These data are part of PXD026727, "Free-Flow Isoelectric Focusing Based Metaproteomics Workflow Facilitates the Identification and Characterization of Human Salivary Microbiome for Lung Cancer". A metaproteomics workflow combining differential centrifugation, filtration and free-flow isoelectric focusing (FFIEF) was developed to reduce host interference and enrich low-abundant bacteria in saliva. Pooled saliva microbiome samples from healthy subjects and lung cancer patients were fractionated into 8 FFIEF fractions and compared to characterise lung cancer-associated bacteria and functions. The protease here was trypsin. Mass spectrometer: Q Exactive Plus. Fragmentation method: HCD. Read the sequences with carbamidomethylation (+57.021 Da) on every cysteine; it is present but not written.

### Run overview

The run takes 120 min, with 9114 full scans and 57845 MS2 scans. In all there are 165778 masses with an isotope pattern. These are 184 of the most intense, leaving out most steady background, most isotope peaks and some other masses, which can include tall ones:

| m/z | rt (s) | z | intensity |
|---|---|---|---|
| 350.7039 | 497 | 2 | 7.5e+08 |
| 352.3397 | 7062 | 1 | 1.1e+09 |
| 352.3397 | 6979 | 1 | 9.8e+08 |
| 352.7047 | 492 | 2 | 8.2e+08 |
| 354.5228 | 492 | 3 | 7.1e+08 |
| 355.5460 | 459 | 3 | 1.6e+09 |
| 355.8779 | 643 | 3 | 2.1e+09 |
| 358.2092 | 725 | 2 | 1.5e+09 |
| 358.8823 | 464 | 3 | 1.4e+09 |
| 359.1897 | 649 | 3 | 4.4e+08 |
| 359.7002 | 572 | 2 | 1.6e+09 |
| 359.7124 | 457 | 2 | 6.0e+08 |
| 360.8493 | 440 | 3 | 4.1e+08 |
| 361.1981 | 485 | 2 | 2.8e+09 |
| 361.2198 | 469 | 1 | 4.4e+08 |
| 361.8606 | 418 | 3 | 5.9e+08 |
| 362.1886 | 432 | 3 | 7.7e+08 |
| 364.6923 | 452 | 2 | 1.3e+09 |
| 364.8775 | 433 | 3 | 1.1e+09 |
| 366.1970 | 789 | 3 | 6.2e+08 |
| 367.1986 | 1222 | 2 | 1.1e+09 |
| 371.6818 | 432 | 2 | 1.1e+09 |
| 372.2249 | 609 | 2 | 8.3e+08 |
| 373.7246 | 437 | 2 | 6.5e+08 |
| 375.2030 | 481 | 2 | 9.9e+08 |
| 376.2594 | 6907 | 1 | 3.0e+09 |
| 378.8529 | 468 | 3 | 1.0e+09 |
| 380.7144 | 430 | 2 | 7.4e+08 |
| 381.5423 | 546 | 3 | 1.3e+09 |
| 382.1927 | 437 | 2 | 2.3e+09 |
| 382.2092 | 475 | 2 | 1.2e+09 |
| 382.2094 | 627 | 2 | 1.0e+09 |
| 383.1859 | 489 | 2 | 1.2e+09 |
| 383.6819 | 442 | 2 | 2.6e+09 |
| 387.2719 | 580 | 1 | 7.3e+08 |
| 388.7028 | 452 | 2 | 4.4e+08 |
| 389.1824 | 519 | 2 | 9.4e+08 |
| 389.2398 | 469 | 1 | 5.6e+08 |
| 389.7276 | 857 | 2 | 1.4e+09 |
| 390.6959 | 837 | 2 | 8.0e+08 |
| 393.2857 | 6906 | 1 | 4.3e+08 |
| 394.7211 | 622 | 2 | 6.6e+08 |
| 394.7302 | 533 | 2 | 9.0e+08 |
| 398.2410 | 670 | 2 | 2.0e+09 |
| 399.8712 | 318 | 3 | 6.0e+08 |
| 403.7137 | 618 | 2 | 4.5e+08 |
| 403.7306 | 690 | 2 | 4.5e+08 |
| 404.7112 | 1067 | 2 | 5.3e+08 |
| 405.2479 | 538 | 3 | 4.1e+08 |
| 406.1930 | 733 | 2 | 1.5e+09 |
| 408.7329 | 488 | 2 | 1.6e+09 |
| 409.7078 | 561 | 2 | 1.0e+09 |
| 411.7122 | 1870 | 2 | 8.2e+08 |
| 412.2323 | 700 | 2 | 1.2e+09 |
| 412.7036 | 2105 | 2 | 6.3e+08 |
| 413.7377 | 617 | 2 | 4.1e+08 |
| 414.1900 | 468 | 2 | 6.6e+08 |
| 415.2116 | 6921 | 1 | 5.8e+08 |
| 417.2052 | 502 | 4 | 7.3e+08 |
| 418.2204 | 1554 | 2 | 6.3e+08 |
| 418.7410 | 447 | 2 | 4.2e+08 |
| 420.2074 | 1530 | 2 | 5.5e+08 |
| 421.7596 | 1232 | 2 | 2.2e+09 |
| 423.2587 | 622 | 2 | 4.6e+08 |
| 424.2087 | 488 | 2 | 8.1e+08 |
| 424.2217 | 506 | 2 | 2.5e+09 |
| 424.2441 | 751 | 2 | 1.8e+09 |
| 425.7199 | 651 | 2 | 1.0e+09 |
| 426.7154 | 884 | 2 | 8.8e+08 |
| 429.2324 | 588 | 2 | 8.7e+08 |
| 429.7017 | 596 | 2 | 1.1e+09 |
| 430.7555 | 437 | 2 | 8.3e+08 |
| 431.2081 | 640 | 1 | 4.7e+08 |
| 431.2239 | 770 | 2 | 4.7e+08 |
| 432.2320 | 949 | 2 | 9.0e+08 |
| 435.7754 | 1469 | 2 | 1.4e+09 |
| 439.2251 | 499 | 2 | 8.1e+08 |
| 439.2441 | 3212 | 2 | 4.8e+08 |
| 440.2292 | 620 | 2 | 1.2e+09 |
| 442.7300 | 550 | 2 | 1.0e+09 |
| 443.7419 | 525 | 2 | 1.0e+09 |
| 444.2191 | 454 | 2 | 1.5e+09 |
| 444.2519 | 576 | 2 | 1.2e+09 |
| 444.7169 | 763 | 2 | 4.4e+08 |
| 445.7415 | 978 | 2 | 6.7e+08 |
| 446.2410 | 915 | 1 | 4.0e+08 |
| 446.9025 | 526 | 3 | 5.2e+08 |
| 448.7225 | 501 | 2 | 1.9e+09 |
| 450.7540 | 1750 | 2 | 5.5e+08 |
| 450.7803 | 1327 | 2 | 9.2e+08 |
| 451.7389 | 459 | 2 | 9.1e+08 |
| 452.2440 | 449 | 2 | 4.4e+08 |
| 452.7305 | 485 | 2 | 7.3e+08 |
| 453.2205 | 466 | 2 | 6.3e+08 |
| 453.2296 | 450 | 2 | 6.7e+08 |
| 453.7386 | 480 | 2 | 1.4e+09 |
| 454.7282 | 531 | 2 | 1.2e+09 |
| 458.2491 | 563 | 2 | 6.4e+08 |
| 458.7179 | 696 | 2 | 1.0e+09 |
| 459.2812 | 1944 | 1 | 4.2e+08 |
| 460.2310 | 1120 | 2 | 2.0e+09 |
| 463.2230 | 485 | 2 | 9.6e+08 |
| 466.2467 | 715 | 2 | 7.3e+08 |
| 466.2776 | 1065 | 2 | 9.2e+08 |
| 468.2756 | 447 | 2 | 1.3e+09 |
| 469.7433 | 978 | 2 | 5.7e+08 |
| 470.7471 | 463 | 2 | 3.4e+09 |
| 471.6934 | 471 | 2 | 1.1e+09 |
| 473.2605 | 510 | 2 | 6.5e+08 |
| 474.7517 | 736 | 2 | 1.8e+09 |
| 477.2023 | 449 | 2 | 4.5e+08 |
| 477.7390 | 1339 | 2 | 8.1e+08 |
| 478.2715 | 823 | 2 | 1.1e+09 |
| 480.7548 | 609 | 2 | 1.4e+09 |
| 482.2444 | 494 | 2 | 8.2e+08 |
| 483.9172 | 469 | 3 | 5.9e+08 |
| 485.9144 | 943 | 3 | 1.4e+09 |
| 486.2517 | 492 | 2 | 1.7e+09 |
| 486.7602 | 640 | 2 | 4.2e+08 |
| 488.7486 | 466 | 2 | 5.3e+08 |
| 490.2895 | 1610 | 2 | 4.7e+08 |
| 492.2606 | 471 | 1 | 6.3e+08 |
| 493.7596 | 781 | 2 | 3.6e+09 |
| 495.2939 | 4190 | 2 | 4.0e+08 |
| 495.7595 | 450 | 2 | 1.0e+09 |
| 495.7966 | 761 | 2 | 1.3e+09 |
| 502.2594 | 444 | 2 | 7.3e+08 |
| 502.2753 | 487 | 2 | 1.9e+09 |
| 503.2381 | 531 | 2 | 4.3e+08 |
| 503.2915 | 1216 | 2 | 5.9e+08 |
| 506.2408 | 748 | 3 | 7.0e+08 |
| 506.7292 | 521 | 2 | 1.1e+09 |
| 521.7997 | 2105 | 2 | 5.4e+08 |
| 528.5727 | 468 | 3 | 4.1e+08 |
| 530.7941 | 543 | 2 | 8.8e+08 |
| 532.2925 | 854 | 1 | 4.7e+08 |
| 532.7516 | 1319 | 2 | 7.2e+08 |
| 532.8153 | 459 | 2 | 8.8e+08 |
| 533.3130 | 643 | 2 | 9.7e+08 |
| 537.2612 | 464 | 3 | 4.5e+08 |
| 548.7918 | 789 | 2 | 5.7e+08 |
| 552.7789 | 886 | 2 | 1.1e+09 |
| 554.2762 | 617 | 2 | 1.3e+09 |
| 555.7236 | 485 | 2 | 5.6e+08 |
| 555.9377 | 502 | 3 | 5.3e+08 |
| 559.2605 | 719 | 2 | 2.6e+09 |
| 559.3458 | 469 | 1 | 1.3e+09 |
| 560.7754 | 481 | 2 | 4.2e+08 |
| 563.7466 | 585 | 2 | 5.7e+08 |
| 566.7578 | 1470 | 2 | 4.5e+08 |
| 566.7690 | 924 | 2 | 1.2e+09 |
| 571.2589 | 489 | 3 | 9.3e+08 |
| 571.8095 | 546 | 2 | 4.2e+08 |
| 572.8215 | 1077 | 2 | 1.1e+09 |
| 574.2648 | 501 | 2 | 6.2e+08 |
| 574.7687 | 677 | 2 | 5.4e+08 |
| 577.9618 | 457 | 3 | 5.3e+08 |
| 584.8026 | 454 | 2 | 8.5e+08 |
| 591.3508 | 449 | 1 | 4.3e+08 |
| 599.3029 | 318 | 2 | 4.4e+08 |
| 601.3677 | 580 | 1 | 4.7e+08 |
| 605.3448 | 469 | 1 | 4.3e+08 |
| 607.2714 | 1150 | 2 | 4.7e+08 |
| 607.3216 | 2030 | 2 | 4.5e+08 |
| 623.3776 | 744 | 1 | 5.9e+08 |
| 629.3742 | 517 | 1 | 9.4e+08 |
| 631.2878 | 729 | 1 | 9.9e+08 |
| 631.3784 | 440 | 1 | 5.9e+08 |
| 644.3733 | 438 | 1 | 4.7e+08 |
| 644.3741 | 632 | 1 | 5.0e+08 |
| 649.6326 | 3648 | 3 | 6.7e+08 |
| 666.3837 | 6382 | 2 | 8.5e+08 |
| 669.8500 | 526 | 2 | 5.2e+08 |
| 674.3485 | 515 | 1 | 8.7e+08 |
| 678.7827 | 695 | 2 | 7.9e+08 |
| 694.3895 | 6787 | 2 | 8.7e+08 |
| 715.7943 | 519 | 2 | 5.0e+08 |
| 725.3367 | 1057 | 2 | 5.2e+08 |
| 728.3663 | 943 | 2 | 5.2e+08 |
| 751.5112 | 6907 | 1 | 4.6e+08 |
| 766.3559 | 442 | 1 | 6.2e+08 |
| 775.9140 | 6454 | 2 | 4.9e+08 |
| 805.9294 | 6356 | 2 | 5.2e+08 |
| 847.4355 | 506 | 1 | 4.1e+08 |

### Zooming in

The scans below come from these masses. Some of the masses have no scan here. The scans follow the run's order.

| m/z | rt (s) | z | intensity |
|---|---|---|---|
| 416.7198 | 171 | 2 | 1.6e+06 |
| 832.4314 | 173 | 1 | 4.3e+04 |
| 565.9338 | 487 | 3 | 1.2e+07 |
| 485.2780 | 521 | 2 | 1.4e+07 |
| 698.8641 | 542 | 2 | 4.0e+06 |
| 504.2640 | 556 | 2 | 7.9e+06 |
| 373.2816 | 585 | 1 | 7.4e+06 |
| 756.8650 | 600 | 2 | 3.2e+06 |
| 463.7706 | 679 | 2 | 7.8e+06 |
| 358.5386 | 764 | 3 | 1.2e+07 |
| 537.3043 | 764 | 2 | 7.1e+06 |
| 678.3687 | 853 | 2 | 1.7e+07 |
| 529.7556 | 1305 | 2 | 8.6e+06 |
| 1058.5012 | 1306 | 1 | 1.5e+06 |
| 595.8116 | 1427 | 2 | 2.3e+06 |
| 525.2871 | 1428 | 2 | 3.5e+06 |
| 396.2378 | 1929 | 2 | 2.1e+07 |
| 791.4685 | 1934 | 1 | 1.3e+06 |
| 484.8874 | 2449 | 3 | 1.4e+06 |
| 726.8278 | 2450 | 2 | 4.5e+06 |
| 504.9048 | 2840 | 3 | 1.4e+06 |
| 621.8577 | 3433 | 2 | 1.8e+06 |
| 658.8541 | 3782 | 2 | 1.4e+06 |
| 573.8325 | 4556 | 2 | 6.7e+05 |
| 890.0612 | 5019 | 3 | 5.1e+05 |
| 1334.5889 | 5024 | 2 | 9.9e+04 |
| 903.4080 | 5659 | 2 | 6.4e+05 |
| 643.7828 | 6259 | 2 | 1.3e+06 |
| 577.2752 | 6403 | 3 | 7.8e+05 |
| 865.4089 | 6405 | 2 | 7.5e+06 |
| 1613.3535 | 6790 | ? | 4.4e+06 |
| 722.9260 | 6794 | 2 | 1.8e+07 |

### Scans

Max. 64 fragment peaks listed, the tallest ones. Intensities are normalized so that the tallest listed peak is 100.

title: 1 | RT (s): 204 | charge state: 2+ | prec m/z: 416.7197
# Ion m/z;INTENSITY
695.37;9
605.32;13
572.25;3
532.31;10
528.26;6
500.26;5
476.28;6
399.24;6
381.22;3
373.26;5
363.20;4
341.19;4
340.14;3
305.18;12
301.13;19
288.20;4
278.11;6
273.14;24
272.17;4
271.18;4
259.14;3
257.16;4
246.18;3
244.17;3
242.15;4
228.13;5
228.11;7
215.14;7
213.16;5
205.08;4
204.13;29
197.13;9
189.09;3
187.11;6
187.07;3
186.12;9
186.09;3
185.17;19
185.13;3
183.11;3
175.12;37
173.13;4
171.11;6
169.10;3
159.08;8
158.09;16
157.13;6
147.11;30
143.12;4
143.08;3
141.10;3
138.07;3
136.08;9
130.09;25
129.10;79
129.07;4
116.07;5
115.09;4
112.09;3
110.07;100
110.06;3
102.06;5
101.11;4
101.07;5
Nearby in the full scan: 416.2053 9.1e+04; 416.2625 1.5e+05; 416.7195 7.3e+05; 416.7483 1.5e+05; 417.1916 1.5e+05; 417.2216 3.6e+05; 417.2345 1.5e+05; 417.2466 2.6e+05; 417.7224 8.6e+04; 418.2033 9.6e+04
Call: HYGGLTGK 0.99
Peaks accounted for:
ion	m/z
immonium K	101.11
immonium H	110.07
y1-H2O	129.10
y1-NH3	130.09
immonium Y	136.08
internal GL-CO	143.12
y1	147.11
internal TG	159.08
internal GL	171.11
y2-H2O	186.12
y2-NH3	187.11
internal LT-H2O	197.13
y2	204.13
internal LT	215.14
internal GGL	228.13
a2	273.14
internal YGG	278.11
b2	301.13
y3	305.18
b3-H2O	340.14
a5	500.26
b5	528.26
y6	532.31
y7	695.37

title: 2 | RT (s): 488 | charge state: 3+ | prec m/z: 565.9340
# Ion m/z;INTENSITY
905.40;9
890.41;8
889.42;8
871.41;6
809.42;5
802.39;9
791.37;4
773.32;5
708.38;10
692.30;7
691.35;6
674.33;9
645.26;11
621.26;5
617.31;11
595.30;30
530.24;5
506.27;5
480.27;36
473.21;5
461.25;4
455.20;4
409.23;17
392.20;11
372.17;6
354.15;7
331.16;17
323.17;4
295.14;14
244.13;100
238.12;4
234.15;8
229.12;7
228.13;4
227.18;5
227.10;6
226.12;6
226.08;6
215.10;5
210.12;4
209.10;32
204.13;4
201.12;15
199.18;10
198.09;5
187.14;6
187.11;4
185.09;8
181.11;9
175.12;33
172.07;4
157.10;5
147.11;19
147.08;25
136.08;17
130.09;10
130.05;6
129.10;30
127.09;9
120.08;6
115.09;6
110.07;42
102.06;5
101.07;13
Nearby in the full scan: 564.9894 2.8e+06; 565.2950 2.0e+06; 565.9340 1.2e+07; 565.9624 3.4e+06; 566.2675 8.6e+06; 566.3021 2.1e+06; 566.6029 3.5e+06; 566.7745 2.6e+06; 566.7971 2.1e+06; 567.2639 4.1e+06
Call: HAYTGDQNTLDAPHR 0.99
Peaks accounted for:
ion	m/z
immonium Q	101.07
immonium H	110.07
immonium Y	136.08
y1	175.12
a2	181.11
internal LD-CO	201.12
b2	209.10
internal LD	229.12
b3-H2O	354.15
b3	372.17
y3	409.23
b4-H2O	455.20
b4	473.21
y4	480.27
b5	530.24
y5	595.30
b6	645.26
y6-NH3	691.35
y6	708.38
b7	773.32
y7	809.42

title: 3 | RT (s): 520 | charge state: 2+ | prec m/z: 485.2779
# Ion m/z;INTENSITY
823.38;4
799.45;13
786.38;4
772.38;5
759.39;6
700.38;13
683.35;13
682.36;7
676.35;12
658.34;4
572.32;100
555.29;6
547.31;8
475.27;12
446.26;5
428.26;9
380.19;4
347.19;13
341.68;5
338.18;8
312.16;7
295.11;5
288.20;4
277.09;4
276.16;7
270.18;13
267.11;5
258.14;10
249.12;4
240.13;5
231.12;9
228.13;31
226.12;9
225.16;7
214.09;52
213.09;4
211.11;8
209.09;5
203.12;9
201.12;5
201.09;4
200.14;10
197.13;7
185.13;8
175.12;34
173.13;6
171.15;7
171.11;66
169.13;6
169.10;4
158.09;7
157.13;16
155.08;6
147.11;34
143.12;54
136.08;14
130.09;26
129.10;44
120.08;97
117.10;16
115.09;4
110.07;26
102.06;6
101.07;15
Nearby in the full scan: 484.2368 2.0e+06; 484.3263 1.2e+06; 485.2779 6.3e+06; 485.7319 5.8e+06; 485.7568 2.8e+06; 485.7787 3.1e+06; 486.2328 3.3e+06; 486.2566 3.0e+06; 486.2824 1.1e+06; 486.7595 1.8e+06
Call: AVVQPGGSVR 0.99
Peaks accounted for:
ion	m/z
immonium Q	101.07
a2	143.12
y1-NH3	158.09
b2	171.11
y1	175.12
b3	270.18
y7-H2O++	341.68
y5	475.27
y6-NH3	555.29
y6	572.32
y7-H2O	682.36
y7-NH3	683.35
y7	700.38
y8	799.45

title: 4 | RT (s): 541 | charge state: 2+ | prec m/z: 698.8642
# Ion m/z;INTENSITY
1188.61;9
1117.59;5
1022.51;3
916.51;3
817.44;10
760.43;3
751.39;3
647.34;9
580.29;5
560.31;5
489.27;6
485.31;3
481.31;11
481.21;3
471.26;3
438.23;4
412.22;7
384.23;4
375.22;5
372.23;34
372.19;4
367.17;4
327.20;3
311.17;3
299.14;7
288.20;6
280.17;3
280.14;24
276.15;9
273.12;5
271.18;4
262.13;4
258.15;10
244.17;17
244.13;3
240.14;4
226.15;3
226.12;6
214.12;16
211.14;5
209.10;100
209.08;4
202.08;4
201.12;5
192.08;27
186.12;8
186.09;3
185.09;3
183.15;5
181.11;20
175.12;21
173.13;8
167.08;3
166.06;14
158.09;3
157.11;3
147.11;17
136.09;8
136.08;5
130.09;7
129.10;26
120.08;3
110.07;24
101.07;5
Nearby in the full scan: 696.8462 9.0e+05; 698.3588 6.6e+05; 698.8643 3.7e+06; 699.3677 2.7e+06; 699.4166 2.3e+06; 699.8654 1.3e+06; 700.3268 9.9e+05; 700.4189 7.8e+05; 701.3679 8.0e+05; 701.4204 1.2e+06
Call: AHASNVGISANVEK 0.99
Peaks accounted for:
ion	m/z
immonium H	110.07
y1-H2O	129.10
y1-NH3	130.09
y1	147.11
internal AN-CO	158.09
internal IS-CO	173.13
a2	181.11
internal AN	186.09
internal NV-CO	186.12
internal IS	201.12
internal SN	202.08
b2	209.10
internal NV	214.12
y2-H2O	258.15
b3-H2O	262.13
internal ASN	273.12
y2	276.15
b3	280.14
b4	367.17
internal ASNV	372.19
y3	375.22
internal NVGI	384.23
y4-H2O	471.26
b5	481.21
y4	489.27
y5	560.31
b6	580.29
y6	647.34
y8	817.44
y9	916.51
b11	1022.51
y11	1117.59
y12	1188.61

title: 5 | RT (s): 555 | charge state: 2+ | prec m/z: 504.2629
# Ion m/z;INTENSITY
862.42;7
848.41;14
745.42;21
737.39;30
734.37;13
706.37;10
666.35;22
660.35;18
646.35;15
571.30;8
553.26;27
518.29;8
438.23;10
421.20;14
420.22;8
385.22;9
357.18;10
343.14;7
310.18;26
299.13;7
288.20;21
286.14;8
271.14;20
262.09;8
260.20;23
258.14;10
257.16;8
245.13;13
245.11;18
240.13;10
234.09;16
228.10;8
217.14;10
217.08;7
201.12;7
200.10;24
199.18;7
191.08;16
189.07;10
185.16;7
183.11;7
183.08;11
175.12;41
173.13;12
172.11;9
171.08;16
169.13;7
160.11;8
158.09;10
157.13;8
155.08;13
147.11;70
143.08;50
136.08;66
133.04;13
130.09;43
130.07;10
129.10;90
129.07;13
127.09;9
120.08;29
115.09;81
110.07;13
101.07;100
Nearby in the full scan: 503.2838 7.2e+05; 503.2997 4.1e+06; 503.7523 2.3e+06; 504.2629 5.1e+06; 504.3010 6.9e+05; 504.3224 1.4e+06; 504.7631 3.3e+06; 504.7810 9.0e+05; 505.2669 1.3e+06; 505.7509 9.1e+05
Call: AAQALDQYK 0.99
Peaks accounted for:
ion	m/z
immonium Q	101.07
a2	115.09
y1-H2O	129.10
y1-NH3	130.09
immonium Y	136.08
b2	143.08
y1	147.11
b3	271.14
y2	310.18
internal LDQ	357.18
y3-H2O	420.22
y3-NH3	421.20
y3	438.23
y4	553.26
y5	666.35
y6	737.39
y7-NH3	848.41

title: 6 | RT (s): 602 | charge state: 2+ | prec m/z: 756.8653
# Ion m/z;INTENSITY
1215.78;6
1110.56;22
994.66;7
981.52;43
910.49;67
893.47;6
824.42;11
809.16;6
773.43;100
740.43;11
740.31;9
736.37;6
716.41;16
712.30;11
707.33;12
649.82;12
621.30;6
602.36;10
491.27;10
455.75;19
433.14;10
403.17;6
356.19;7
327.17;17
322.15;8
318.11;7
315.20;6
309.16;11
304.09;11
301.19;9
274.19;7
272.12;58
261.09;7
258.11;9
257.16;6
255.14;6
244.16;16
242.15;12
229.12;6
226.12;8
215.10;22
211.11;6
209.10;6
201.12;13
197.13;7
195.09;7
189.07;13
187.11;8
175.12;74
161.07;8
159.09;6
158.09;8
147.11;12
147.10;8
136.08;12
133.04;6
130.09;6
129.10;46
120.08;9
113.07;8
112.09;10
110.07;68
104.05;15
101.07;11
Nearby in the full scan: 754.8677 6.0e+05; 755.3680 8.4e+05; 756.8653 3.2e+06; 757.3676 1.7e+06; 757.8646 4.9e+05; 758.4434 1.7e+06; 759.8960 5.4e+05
Call: VDGMEAHGNSQIVR 0.99
Peaks accounted for:
ion	m/z
immonium Q	101.07
immonium M	104.05
immonium H	110.07
immonium R-NH3	112.09
y1-NH3	158.09
internal GM-CO	161.07
y1	175.12
a2	187.11
internal GM	189.07
internal HG	195.09
internal AH	209.10
b2	215.10
internal QI	242.15
y2-NH3	257.16
internal ME	261.09
b3	272.12
y2	274.19
internal DGM	304.09
internal GME	318.11
b4	403.17
internal DGME	433.14
y8++	455.75
y9++	491.27
y5	602.36
y11++	621.30
y12++	649.82
y13++	707.33
a7	712.30
y6	716.41
b7	740.31
y7	773.43
y8-NH3	893.47
y8	910.49
y9	981.52
y10	1110.56

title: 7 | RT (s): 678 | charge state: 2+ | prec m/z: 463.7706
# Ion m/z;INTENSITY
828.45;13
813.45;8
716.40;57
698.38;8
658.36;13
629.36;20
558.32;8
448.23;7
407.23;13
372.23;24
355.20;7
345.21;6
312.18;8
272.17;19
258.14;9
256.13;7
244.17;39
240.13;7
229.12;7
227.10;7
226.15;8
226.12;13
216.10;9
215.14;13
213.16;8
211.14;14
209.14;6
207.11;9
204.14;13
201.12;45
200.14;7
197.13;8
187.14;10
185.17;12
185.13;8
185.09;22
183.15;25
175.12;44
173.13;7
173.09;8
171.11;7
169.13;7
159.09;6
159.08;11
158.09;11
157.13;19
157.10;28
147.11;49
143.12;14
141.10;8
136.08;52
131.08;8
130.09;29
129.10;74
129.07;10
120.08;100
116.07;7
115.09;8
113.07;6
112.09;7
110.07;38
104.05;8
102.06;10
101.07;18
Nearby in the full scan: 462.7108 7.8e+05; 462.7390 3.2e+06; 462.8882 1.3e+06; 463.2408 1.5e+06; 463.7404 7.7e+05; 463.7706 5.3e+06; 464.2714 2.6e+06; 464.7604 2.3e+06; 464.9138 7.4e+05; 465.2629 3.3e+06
Call: unassigned

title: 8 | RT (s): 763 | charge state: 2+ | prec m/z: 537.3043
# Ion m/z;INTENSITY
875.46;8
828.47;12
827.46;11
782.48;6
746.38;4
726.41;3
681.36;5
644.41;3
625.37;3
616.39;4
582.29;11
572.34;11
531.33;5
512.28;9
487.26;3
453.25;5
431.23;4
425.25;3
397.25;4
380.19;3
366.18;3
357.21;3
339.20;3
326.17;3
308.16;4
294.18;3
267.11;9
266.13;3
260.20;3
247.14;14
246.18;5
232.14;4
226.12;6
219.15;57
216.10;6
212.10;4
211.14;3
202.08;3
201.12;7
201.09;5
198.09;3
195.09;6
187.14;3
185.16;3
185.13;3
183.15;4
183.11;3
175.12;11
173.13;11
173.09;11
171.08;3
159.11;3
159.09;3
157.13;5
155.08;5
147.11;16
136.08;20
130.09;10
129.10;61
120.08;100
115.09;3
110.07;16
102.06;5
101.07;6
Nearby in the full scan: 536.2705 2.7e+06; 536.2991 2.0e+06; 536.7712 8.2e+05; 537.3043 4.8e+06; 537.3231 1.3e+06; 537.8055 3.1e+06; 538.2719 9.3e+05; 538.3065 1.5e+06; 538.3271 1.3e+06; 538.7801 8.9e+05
Call: FVTTIHEVK 0.99
Peaks accounted for:
ion	m/z
immonium E	102.06
immonium H	110.07
immonium F	120.08
y1-H2O	129.10
y1-NH3	130.09
y1	147.11
internal VT-CO	173.13
internal VT-H2O	183.11
internal VT	201.12
a2	219.15
y2	246.18
b2	247.14
internal HE	267.11
y3-H2O	357.21
internal HEV	366.18
internal IHE	380.19
b4-H2O	431.23
internal TTIH	453.25
y4	512.28
y5	625.37
y6	726.41
y7	827.46
y7 M+1	828.47

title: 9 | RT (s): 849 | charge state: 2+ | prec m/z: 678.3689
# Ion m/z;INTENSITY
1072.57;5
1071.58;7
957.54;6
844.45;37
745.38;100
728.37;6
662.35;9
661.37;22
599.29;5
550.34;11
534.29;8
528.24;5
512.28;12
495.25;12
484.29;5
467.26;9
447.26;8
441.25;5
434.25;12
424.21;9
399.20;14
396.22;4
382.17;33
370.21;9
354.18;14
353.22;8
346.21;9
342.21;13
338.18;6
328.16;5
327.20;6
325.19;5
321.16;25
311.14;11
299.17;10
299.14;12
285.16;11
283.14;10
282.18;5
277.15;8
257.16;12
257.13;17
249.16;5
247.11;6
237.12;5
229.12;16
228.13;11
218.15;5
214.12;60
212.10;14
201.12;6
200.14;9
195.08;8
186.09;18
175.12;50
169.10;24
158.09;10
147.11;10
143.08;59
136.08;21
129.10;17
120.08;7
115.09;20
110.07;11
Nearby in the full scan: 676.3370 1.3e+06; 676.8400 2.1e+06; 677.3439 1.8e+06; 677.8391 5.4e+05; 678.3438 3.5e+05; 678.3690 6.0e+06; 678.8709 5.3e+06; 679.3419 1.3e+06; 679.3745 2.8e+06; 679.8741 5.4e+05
Call: AAAANIVPNSTGAAK 0.99
Peaks accounted for:
ion	m/z
a2	115.09
y1-H2O	129.10
b2	143.08
y1	147.11
internal AN-CO	158.09
internal AN	186.09
y2-H2O	200.14
y2-NH3	201.12
internal PN	212.10
b3	214.12
y2	218.15
internal NI	228.13
internal AAN	257.13
a4	257.16
b4	285.16
internal PNS	299.14
internal ANI	299.17
internal NIV	327.20
internal AAAN	328.16
y4	346.21
internal AANI	370.21
b5-NH3	382.17
b5	399.20
y5	447.26
a6	484.29
b6-NH3	495.25
b6	512.28
internal PNSTGA	528.24
y6	534.29
y8	745.38
y9	844.45
y10	957.54
y11	1071.58

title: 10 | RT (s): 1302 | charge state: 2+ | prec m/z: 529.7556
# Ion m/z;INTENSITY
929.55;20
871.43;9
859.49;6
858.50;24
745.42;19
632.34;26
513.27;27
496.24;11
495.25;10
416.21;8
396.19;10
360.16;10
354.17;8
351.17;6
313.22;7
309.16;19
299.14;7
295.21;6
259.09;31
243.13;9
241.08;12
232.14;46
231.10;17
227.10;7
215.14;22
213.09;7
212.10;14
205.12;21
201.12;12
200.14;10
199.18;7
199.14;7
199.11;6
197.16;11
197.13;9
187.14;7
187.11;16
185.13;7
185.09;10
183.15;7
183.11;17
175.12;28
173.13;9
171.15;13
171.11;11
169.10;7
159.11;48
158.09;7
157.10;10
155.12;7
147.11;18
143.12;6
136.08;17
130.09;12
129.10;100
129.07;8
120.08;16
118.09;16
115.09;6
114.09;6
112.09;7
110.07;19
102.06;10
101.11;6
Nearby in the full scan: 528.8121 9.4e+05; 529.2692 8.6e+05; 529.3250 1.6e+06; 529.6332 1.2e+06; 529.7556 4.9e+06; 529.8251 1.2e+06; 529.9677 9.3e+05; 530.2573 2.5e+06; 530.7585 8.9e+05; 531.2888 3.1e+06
Call: EEISSPPNSV 0.95
Peaks accounted for:
ion	m/z
a1	102.06
y1	118.09
y2-H2O	187.11
y2	205.12
a2	231.10
b2-H2O	241.08
b2	259.09
internal PNS	299.14
internal PPN	309.16
b3-H2O	354.17
internal SPPN	396.19
y4	416.21
y5-H2O	495.25
y5-NH3	496.24
y5	513.27

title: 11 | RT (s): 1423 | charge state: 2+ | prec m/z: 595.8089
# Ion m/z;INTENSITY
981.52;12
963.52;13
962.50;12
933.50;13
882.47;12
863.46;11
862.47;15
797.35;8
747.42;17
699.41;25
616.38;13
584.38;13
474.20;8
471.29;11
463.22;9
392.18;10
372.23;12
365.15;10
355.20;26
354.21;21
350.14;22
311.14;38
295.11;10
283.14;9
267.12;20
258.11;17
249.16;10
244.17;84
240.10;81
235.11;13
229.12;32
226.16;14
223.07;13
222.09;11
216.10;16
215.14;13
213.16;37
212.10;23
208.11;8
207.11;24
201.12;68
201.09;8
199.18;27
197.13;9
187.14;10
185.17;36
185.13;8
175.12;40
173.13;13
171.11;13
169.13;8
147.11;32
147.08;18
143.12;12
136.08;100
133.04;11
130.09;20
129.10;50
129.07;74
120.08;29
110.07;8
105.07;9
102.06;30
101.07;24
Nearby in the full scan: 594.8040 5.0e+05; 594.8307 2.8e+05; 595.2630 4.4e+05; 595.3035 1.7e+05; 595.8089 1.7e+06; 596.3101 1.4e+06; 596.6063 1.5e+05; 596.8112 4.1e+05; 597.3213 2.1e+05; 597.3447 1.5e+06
Call: EQAYDLVQPK 0.99
Peaks accounted for:
ion	m/z
immonium Q	101.07
a1	102.06
y1-H2O	129.10
y1-NH3	130.09
immonium Y	136.08
y1	147.11
y2-H2O	226.16
b2-H2O	240.10
y2	244.17
b2	258.11
b3-H2O	311.14
internal AYD	350.14
y3-H2O	354.21
y3-NH3	355.20
y3	372.23
internal YDL	392.18
internal AYDL	463.22
y4	471.29
b4-H2O	474.20
y5	584.38
y6	699.41
y7	862.47
y7 M+1	863.46
y8	933.50

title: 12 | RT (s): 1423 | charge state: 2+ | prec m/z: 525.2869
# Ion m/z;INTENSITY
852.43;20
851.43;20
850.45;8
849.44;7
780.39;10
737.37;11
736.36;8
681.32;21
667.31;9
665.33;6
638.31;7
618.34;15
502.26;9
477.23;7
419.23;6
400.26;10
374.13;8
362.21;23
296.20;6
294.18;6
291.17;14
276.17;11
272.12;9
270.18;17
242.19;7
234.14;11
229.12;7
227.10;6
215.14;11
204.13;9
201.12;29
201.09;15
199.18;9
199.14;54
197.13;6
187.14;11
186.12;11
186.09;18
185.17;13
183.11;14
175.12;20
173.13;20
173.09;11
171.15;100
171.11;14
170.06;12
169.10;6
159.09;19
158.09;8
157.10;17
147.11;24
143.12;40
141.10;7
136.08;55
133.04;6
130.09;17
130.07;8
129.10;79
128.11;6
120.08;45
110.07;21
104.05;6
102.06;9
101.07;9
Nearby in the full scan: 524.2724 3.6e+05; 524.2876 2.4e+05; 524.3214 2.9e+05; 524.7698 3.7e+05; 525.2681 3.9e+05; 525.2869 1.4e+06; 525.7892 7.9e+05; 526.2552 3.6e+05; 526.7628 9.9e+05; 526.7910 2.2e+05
Call: VTLAYPETR 0.99
Peaks accounted for:
ion	m/z
immonium E	102.06
immonium Y	136.08
y1-NH3	158.09
a2	173.13
y1	175.12
b2-H2O	183.11
b2	201.12
y2	276.17
b3-H2O	296.20
y4	502.26
y5	665.33
y6	736.36
y7	849.44

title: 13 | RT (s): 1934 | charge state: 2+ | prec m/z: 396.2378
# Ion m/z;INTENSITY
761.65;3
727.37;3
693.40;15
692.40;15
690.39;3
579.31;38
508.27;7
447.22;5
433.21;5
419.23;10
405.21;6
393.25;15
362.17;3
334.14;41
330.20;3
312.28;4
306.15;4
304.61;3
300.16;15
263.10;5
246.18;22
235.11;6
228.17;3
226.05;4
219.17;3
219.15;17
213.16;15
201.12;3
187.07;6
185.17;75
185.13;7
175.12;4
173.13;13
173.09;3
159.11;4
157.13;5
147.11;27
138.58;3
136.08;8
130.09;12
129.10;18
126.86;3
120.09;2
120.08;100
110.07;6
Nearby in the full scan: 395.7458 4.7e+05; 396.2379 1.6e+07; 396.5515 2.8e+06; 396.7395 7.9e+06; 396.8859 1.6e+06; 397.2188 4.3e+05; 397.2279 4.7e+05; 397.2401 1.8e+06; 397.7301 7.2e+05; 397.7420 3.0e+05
Call: VLADFVK 0.99
Peaks accounted for:
ion	m/z
immonium F	120.08
y1-H2O	129.10
y1-NH3	130.09
y1	147.11
internal LA-CO	157.13
internal LA	185.13
a2	185.17
internal AD	187.07
b2	213.16
y2-H2O	228.17
internal DF-CO	235.11
y2	246.18
internal DF	263.10
internal LAD	300.16
internal ADF	334.14
internal DFV	362.17
y3	393.25
internal ADFV	433.21
internal LADF	447.22
y4	508.27
y5	579.31
y6	692.40

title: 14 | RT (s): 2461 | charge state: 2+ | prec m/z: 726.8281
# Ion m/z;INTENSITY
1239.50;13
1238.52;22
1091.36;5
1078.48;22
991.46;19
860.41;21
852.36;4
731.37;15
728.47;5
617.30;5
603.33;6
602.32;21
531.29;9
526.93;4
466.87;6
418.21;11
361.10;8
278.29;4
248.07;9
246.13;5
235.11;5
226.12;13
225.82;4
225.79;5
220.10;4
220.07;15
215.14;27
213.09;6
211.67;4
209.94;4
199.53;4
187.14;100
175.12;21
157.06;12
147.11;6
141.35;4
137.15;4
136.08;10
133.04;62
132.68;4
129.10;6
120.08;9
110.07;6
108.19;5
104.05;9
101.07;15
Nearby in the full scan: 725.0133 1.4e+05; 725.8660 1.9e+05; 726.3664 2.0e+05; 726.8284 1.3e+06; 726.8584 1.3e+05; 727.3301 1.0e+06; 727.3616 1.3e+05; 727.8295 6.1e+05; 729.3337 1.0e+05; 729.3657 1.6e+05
Call: TLCSMEEAINER 0.99
Peaks accounted for:
ion	m/z
immonium M	104.05
immonium C(cam)	133.04
y1	175.12
a2	187.14
b2	215.14
internal CS-CO	220.07
internal CS	248.07
y3	418.21
y4	531.29
y5	602.32
y5 M+1	603.33
y6	731.37
y7	860.41
y8	991.46
y9	1078.48
y10	1238.52

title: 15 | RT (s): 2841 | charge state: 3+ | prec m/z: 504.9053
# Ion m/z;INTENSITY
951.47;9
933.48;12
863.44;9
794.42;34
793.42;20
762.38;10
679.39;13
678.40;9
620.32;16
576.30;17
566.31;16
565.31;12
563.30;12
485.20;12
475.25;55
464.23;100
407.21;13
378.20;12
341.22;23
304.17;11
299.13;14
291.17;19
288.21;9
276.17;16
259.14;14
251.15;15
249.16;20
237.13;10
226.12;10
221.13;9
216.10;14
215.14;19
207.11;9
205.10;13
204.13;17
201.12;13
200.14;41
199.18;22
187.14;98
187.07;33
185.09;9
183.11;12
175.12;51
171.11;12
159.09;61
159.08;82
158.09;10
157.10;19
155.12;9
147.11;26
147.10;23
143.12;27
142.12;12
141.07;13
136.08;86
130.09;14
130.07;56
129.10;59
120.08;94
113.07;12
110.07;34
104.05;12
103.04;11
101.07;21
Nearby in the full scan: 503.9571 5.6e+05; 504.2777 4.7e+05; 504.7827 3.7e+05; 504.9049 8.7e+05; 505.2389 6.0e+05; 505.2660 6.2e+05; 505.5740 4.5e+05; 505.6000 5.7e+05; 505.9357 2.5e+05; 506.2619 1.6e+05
Call: DASGATFTWTPSSGK 0.99
Peaks accounted for:
ion	m/z
immonium F	120.08
y1-H2O	129.10
y1-NH3	130.09
y1	147.11
a2	159.08
immonium W	159.09
b2	187.07
y2	204.13
internal ASG	216.10
y3	291.17
y4	378.20
y5	475.25
b6-H2O	485.20
y6	576.30
y7	762.38
Likely co-fragmented peptide: NLLHVTDTGVGMTR [z=3] - y1 175.12, y2 276.17, b3 341.22, y3 407.21, y4 464.23, y5 563.30, y6 620.32, b6 678.40, b7 793.42

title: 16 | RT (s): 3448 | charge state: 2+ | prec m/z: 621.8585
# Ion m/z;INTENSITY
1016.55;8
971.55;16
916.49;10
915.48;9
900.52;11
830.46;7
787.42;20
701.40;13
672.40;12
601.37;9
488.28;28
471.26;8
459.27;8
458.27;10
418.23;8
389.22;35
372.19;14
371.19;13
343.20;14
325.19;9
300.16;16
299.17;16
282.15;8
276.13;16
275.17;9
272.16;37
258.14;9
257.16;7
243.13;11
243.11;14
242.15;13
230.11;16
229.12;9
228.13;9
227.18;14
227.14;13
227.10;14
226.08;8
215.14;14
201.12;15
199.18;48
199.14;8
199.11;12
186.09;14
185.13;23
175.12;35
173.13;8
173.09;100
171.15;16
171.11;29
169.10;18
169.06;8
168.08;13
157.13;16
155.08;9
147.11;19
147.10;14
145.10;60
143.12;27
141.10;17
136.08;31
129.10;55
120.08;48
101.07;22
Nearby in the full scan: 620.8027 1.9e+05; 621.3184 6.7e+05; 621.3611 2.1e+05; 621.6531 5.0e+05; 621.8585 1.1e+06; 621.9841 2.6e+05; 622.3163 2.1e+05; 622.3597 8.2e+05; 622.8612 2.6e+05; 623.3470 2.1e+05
Call: TAVALDAIVNQK 0.99
Peaks accounted for:
ion	m/z
immonium Q	101.07
y1-H2O	129.10
a2	145.10
y1	147.11
b2-H2O	155.08
b2	173.09
internal AVA	242.15
y2-H2O	257.16
y2-NH3	258.14
b3	272.16
y2	275.17
internal ALD	300.16
b4-H2O	325.19
b4	343.20
internal ALDA	371.19
y3-NH3	372.19
y3	389.22
y4-NH3	471.26
y4	488.28
y5	601.37
y6	672.40
y8	900.52
y9	971.55

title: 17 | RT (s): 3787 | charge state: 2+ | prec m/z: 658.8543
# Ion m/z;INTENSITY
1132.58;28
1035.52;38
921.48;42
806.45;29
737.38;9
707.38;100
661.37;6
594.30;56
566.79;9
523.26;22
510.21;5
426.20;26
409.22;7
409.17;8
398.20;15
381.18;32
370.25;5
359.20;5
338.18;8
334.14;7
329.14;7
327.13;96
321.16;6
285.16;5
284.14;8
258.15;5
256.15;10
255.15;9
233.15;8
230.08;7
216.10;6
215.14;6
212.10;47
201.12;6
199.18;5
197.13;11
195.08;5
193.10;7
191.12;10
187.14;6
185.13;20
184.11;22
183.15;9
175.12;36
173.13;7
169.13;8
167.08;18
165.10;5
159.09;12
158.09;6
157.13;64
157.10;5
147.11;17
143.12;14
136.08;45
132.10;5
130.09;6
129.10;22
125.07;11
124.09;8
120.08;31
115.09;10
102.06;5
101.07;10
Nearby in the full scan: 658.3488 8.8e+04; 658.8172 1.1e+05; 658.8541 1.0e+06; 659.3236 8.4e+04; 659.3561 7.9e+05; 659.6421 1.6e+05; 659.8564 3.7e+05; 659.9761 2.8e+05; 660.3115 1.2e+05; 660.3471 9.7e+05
Call: ALPNDVLANAYR 0.99
Peaks accounted for:
ion	m/z
immonium Y	136.08
a2	157.13
y1-NH3	158.09
y1	175.12
internal PN-CO	184.11
b2	185.13
internal PN	212.10
internal ND	230.08
y2-NH3	321.16
internal PND	327.13
internal NDV	329.14
y2	338.18
y3	409.22
internal PNDV	426.20
y4	523.26
y10++	566.79
y5	594.30
y6	707.38
y7	806.45
y8	921.48
y9	1035.52
y10	1132.58

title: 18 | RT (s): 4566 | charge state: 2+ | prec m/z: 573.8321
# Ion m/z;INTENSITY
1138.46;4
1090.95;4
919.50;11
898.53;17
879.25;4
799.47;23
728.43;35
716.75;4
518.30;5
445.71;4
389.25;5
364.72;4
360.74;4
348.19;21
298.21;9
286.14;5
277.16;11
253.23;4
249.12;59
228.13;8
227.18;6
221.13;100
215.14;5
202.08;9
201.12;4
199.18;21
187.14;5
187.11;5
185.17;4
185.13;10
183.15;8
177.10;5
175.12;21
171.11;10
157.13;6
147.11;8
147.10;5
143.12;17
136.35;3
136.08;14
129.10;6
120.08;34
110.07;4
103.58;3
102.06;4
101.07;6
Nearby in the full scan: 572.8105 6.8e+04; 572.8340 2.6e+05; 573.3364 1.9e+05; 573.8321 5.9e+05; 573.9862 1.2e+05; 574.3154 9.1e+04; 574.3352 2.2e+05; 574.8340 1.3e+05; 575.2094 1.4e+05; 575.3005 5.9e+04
Call: TFVAPLETIR 0.99
Peaks accounted for:
ion	m/z
immonium E	102.06
immonium F	120.08
internal VA-CO	143.12
internal VA	171.11
y1	175.12
internal TI-CO	187.14
internal TI	215.14
a2	221.13
b2	249.12
b3	348.19
y6++	364.72
y3	389.25
y4	518.30
y6	728.43
y7	799.47
y8	898.53

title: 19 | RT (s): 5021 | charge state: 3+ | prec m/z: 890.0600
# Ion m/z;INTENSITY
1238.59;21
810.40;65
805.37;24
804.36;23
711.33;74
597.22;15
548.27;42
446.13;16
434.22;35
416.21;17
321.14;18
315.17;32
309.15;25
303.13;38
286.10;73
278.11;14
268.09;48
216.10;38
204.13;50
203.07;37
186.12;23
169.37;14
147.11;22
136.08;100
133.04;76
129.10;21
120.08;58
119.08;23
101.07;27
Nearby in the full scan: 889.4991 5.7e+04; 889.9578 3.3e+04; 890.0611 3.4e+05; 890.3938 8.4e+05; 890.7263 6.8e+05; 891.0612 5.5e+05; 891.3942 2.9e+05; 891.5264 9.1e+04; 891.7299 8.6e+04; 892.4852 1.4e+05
Call: DSTCPPNGYFQYNTNVVYNTEGK 0.90
Peaks accounted for:
ion	m/z
immonium Q	101.07
immonium F	120.08
y1-H2O	129.10
immonium C(cam)	133.04
immonium Y	136.08
y1	147.11
y2-H2O	186.12
b2	203.07
y2	204.13
internal NT	216.10
internal YN	278.11
b3-H2O	286.10
internal PPN	309.15
y3-H2O	315.17
y4-H2O	416.21
y4	434.22
b4-H2O	446.13
y5	548.27
y6	711.33
y7	810.40
y11	1238.59

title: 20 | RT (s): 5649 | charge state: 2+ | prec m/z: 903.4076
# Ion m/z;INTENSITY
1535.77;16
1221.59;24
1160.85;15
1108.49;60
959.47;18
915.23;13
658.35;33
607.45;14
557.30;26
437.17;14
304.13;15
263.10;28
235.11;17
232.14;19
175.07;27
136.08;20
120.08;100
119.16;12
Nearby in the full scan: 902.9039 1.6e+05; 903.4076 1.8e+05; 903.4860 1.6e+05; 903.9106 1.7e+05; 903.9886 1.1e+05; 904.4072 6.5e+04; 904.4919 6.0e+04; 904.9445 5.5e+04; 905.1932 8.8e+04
Call: SSFDFIDGYDTPVEGR with an M+1 precursor 0.90
Peaks accounted for:
ion	m/z
immonium F	120.08
immonium Y	136.08
b2	175.07
y2	232.14
internal SF	235.11
internal FD	263.10
b3-H2O	304.13
b4	437.17
y5	557.30
y6	658.35
y10	1108.49
y11	1221.59

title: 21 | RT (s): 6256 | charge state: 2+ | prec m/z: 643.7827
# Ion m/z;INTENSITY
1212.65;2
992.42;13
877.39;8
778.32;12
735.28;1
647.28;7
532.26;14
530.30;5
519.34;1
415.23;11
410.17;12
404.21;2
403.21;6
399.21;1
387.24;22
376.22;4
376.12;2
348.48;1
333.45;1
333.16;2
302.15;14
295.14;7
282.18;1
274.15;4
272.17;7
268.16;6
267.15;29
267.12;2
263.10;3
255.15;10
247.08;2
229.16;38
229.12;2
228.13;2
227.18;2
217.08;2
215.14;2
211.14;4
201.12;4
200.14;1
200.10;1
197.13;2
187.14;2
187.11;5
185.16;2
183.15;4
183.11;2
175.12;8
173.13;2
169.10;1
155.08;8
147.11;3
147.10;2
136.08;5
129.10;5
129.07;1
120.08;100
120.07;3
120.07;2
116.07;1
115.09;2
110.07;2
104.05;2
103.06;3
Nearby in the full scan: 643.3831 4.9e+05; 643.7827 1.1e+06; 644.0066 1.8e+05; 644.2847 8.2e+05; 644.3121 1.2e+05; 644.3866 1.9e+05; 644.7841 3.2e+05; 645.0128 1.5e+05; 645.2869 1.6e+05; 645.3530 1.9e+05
Call: FFDVMDEMPR 0.99
Peaks accounted for:
ion	m/z
immonium M	104.05
immonium F	120.08
y1	175.12
internal MD	247.08
y2-NH3	255.15
internal FD	263.10
a2	267.15
y2	272.17
b2	295.14
internal MDE	376.12
y3	403.21
b3	410.17
y4	532.26
y5	647.28
y6	778.32
y7	877.39
y8	992.42

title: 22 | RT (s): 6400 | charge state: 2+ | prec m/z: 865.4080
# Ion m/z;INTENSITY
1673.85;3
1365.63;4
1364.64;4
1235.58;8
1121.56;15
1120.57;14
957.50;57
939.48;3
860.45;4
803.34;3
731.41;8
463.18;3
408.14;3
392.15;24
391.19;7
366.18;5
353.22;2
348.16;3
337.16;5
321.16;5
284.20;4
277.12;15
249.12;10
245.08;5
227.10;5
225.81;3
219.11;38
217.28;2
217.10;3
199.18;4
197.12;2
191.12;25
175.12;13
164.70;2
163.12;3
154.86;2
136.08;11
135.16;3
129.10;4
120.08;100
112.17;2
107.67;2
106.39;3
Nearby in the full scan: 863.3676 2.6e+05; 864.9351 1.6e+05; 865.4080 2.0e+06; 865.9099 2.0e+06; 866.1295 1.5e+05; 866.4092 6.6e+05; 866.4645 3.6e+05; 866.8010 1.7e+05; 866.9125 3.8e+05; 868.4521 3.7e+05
Call: FAFEDYPELNLSER 0.99
Peaks accounted for:
ion	m/z
immonium F	120.08
immonium Y	136.08
y1	175.12
a2	191.12
b2	219.11
internal PE	227.10
internal ED	245.08
internal FE-CO	249.12
internal FE	277.12
internal AFE	348.16
b3	366.18
y3	391.19
internal FED	392.15
internal EDY	408.14
internal AFED	463.18
y6	731.41
y7	860.45
y8-H2O	939.48
y8	957.50
y9	1120.57
y9 M+1	1121.56
y10	1235.58
y11	1364.64
y11 M+1	1365.63

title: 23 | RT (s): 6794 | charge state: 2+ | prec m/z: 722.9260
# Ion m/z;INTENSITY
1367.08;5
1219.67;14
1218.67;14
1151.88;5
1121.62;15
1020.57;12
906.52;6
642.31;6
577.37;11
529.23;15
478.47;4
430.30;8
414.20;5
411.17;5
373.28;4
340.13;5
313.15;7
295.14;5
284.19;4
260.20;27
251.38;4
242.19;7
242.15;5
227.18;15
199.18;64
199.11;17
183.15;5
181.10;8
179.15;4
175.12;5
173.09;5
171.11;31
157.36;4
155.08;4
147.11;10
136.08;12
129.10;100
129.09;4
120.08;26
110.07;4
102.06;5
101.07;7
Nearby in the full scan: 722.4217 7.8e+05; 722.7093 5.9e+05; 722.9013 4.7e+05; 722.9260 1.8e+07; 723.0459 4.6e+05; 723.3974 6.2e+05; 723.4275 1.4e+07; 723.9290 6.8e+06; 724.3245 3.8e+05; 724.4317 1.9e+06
Call: LLPTNTDIFGLKI 0.99
Peaks accounted for:
ion	m/z
immonium F	120.08
a2	199.18
b2	227.18
y2-H2O	242.19
y2	260.20
internal PTN-H2O	295.14
internal PTN	313.15
y3	373.28
internal PTNT	414.20
y4	430.30
internal PTNTD	529.23
y5	577.37
internal PTNTDI	642.31
y8	906.52
y9	1020.57
y10	1121.62
y11	1218.67
y11 M+1	1219.67

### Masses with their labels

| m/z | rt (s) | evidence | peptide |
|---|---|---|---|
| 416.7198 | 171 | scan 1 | HYGGLTGK |
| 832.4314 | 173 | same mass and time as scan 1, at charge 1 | HYGGLTGK |
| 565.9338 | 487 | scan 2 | HAYTGDQNTLDAPHR |
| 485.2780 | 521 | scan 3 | AVVQPGGSVR |
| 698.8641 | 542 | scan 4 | AHASNVGISANVEK |
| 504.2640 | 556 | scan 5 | AAQALDQYK |
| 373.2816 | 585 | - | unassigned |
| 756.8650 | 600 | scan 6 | VDGMEAHGNSQIVR |
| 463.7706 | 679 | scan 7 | unassigned |
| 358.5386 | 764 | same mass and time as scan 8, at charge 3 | FVTTIHEVK |
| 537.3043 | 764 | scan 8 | FVTTIHEVK |
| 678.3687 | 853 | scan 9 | AAAANIVPNSTGAAK |
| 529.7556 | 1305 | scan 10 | EEISSPPNSV |
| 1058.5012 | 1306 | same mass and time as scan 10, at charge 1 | EEISSPPNSV |
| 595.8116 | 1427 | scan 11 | EQAYDLVQPK |
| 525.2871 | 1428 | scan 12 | VTLAYPETR |
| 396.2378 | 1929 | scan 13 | VLADFVK |
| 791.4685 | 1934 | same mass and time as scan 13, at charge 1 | VLADFVK |
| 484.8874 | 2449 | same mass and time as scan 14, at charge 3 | TLCSMEEAINER |
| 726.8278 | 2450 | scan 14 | TLCSMEEAINER |
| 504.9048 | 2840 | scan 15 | DASGATFTWTPSSGK |
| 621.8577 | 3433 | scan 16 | TAVALDAIVNQK |
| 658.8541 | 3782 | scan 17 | ALPNDVLANAYR |
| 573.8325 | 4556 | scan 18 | TFVAPLETIR |
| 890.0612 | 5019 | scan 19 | DSTCPPNGYFQYNTNVVYNTEGK |
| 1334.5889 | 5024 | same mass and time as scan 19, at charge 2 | DSTCPPNGYFQYNTNVVYNTEGK |
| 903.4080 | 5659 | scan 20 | SSFDFIDGYDTPVEGR with an M+1 precursor |
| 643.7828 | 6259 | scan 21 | FFDVMDEMPR |
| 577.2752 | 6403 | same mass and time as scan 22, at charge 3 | FAFEDYPELNLSER |
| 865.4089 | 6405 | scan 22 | FAFEDYPELNLSER |
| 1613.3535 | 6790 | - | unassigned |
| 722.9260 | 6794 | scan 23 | LLPTNTDIFGLKI |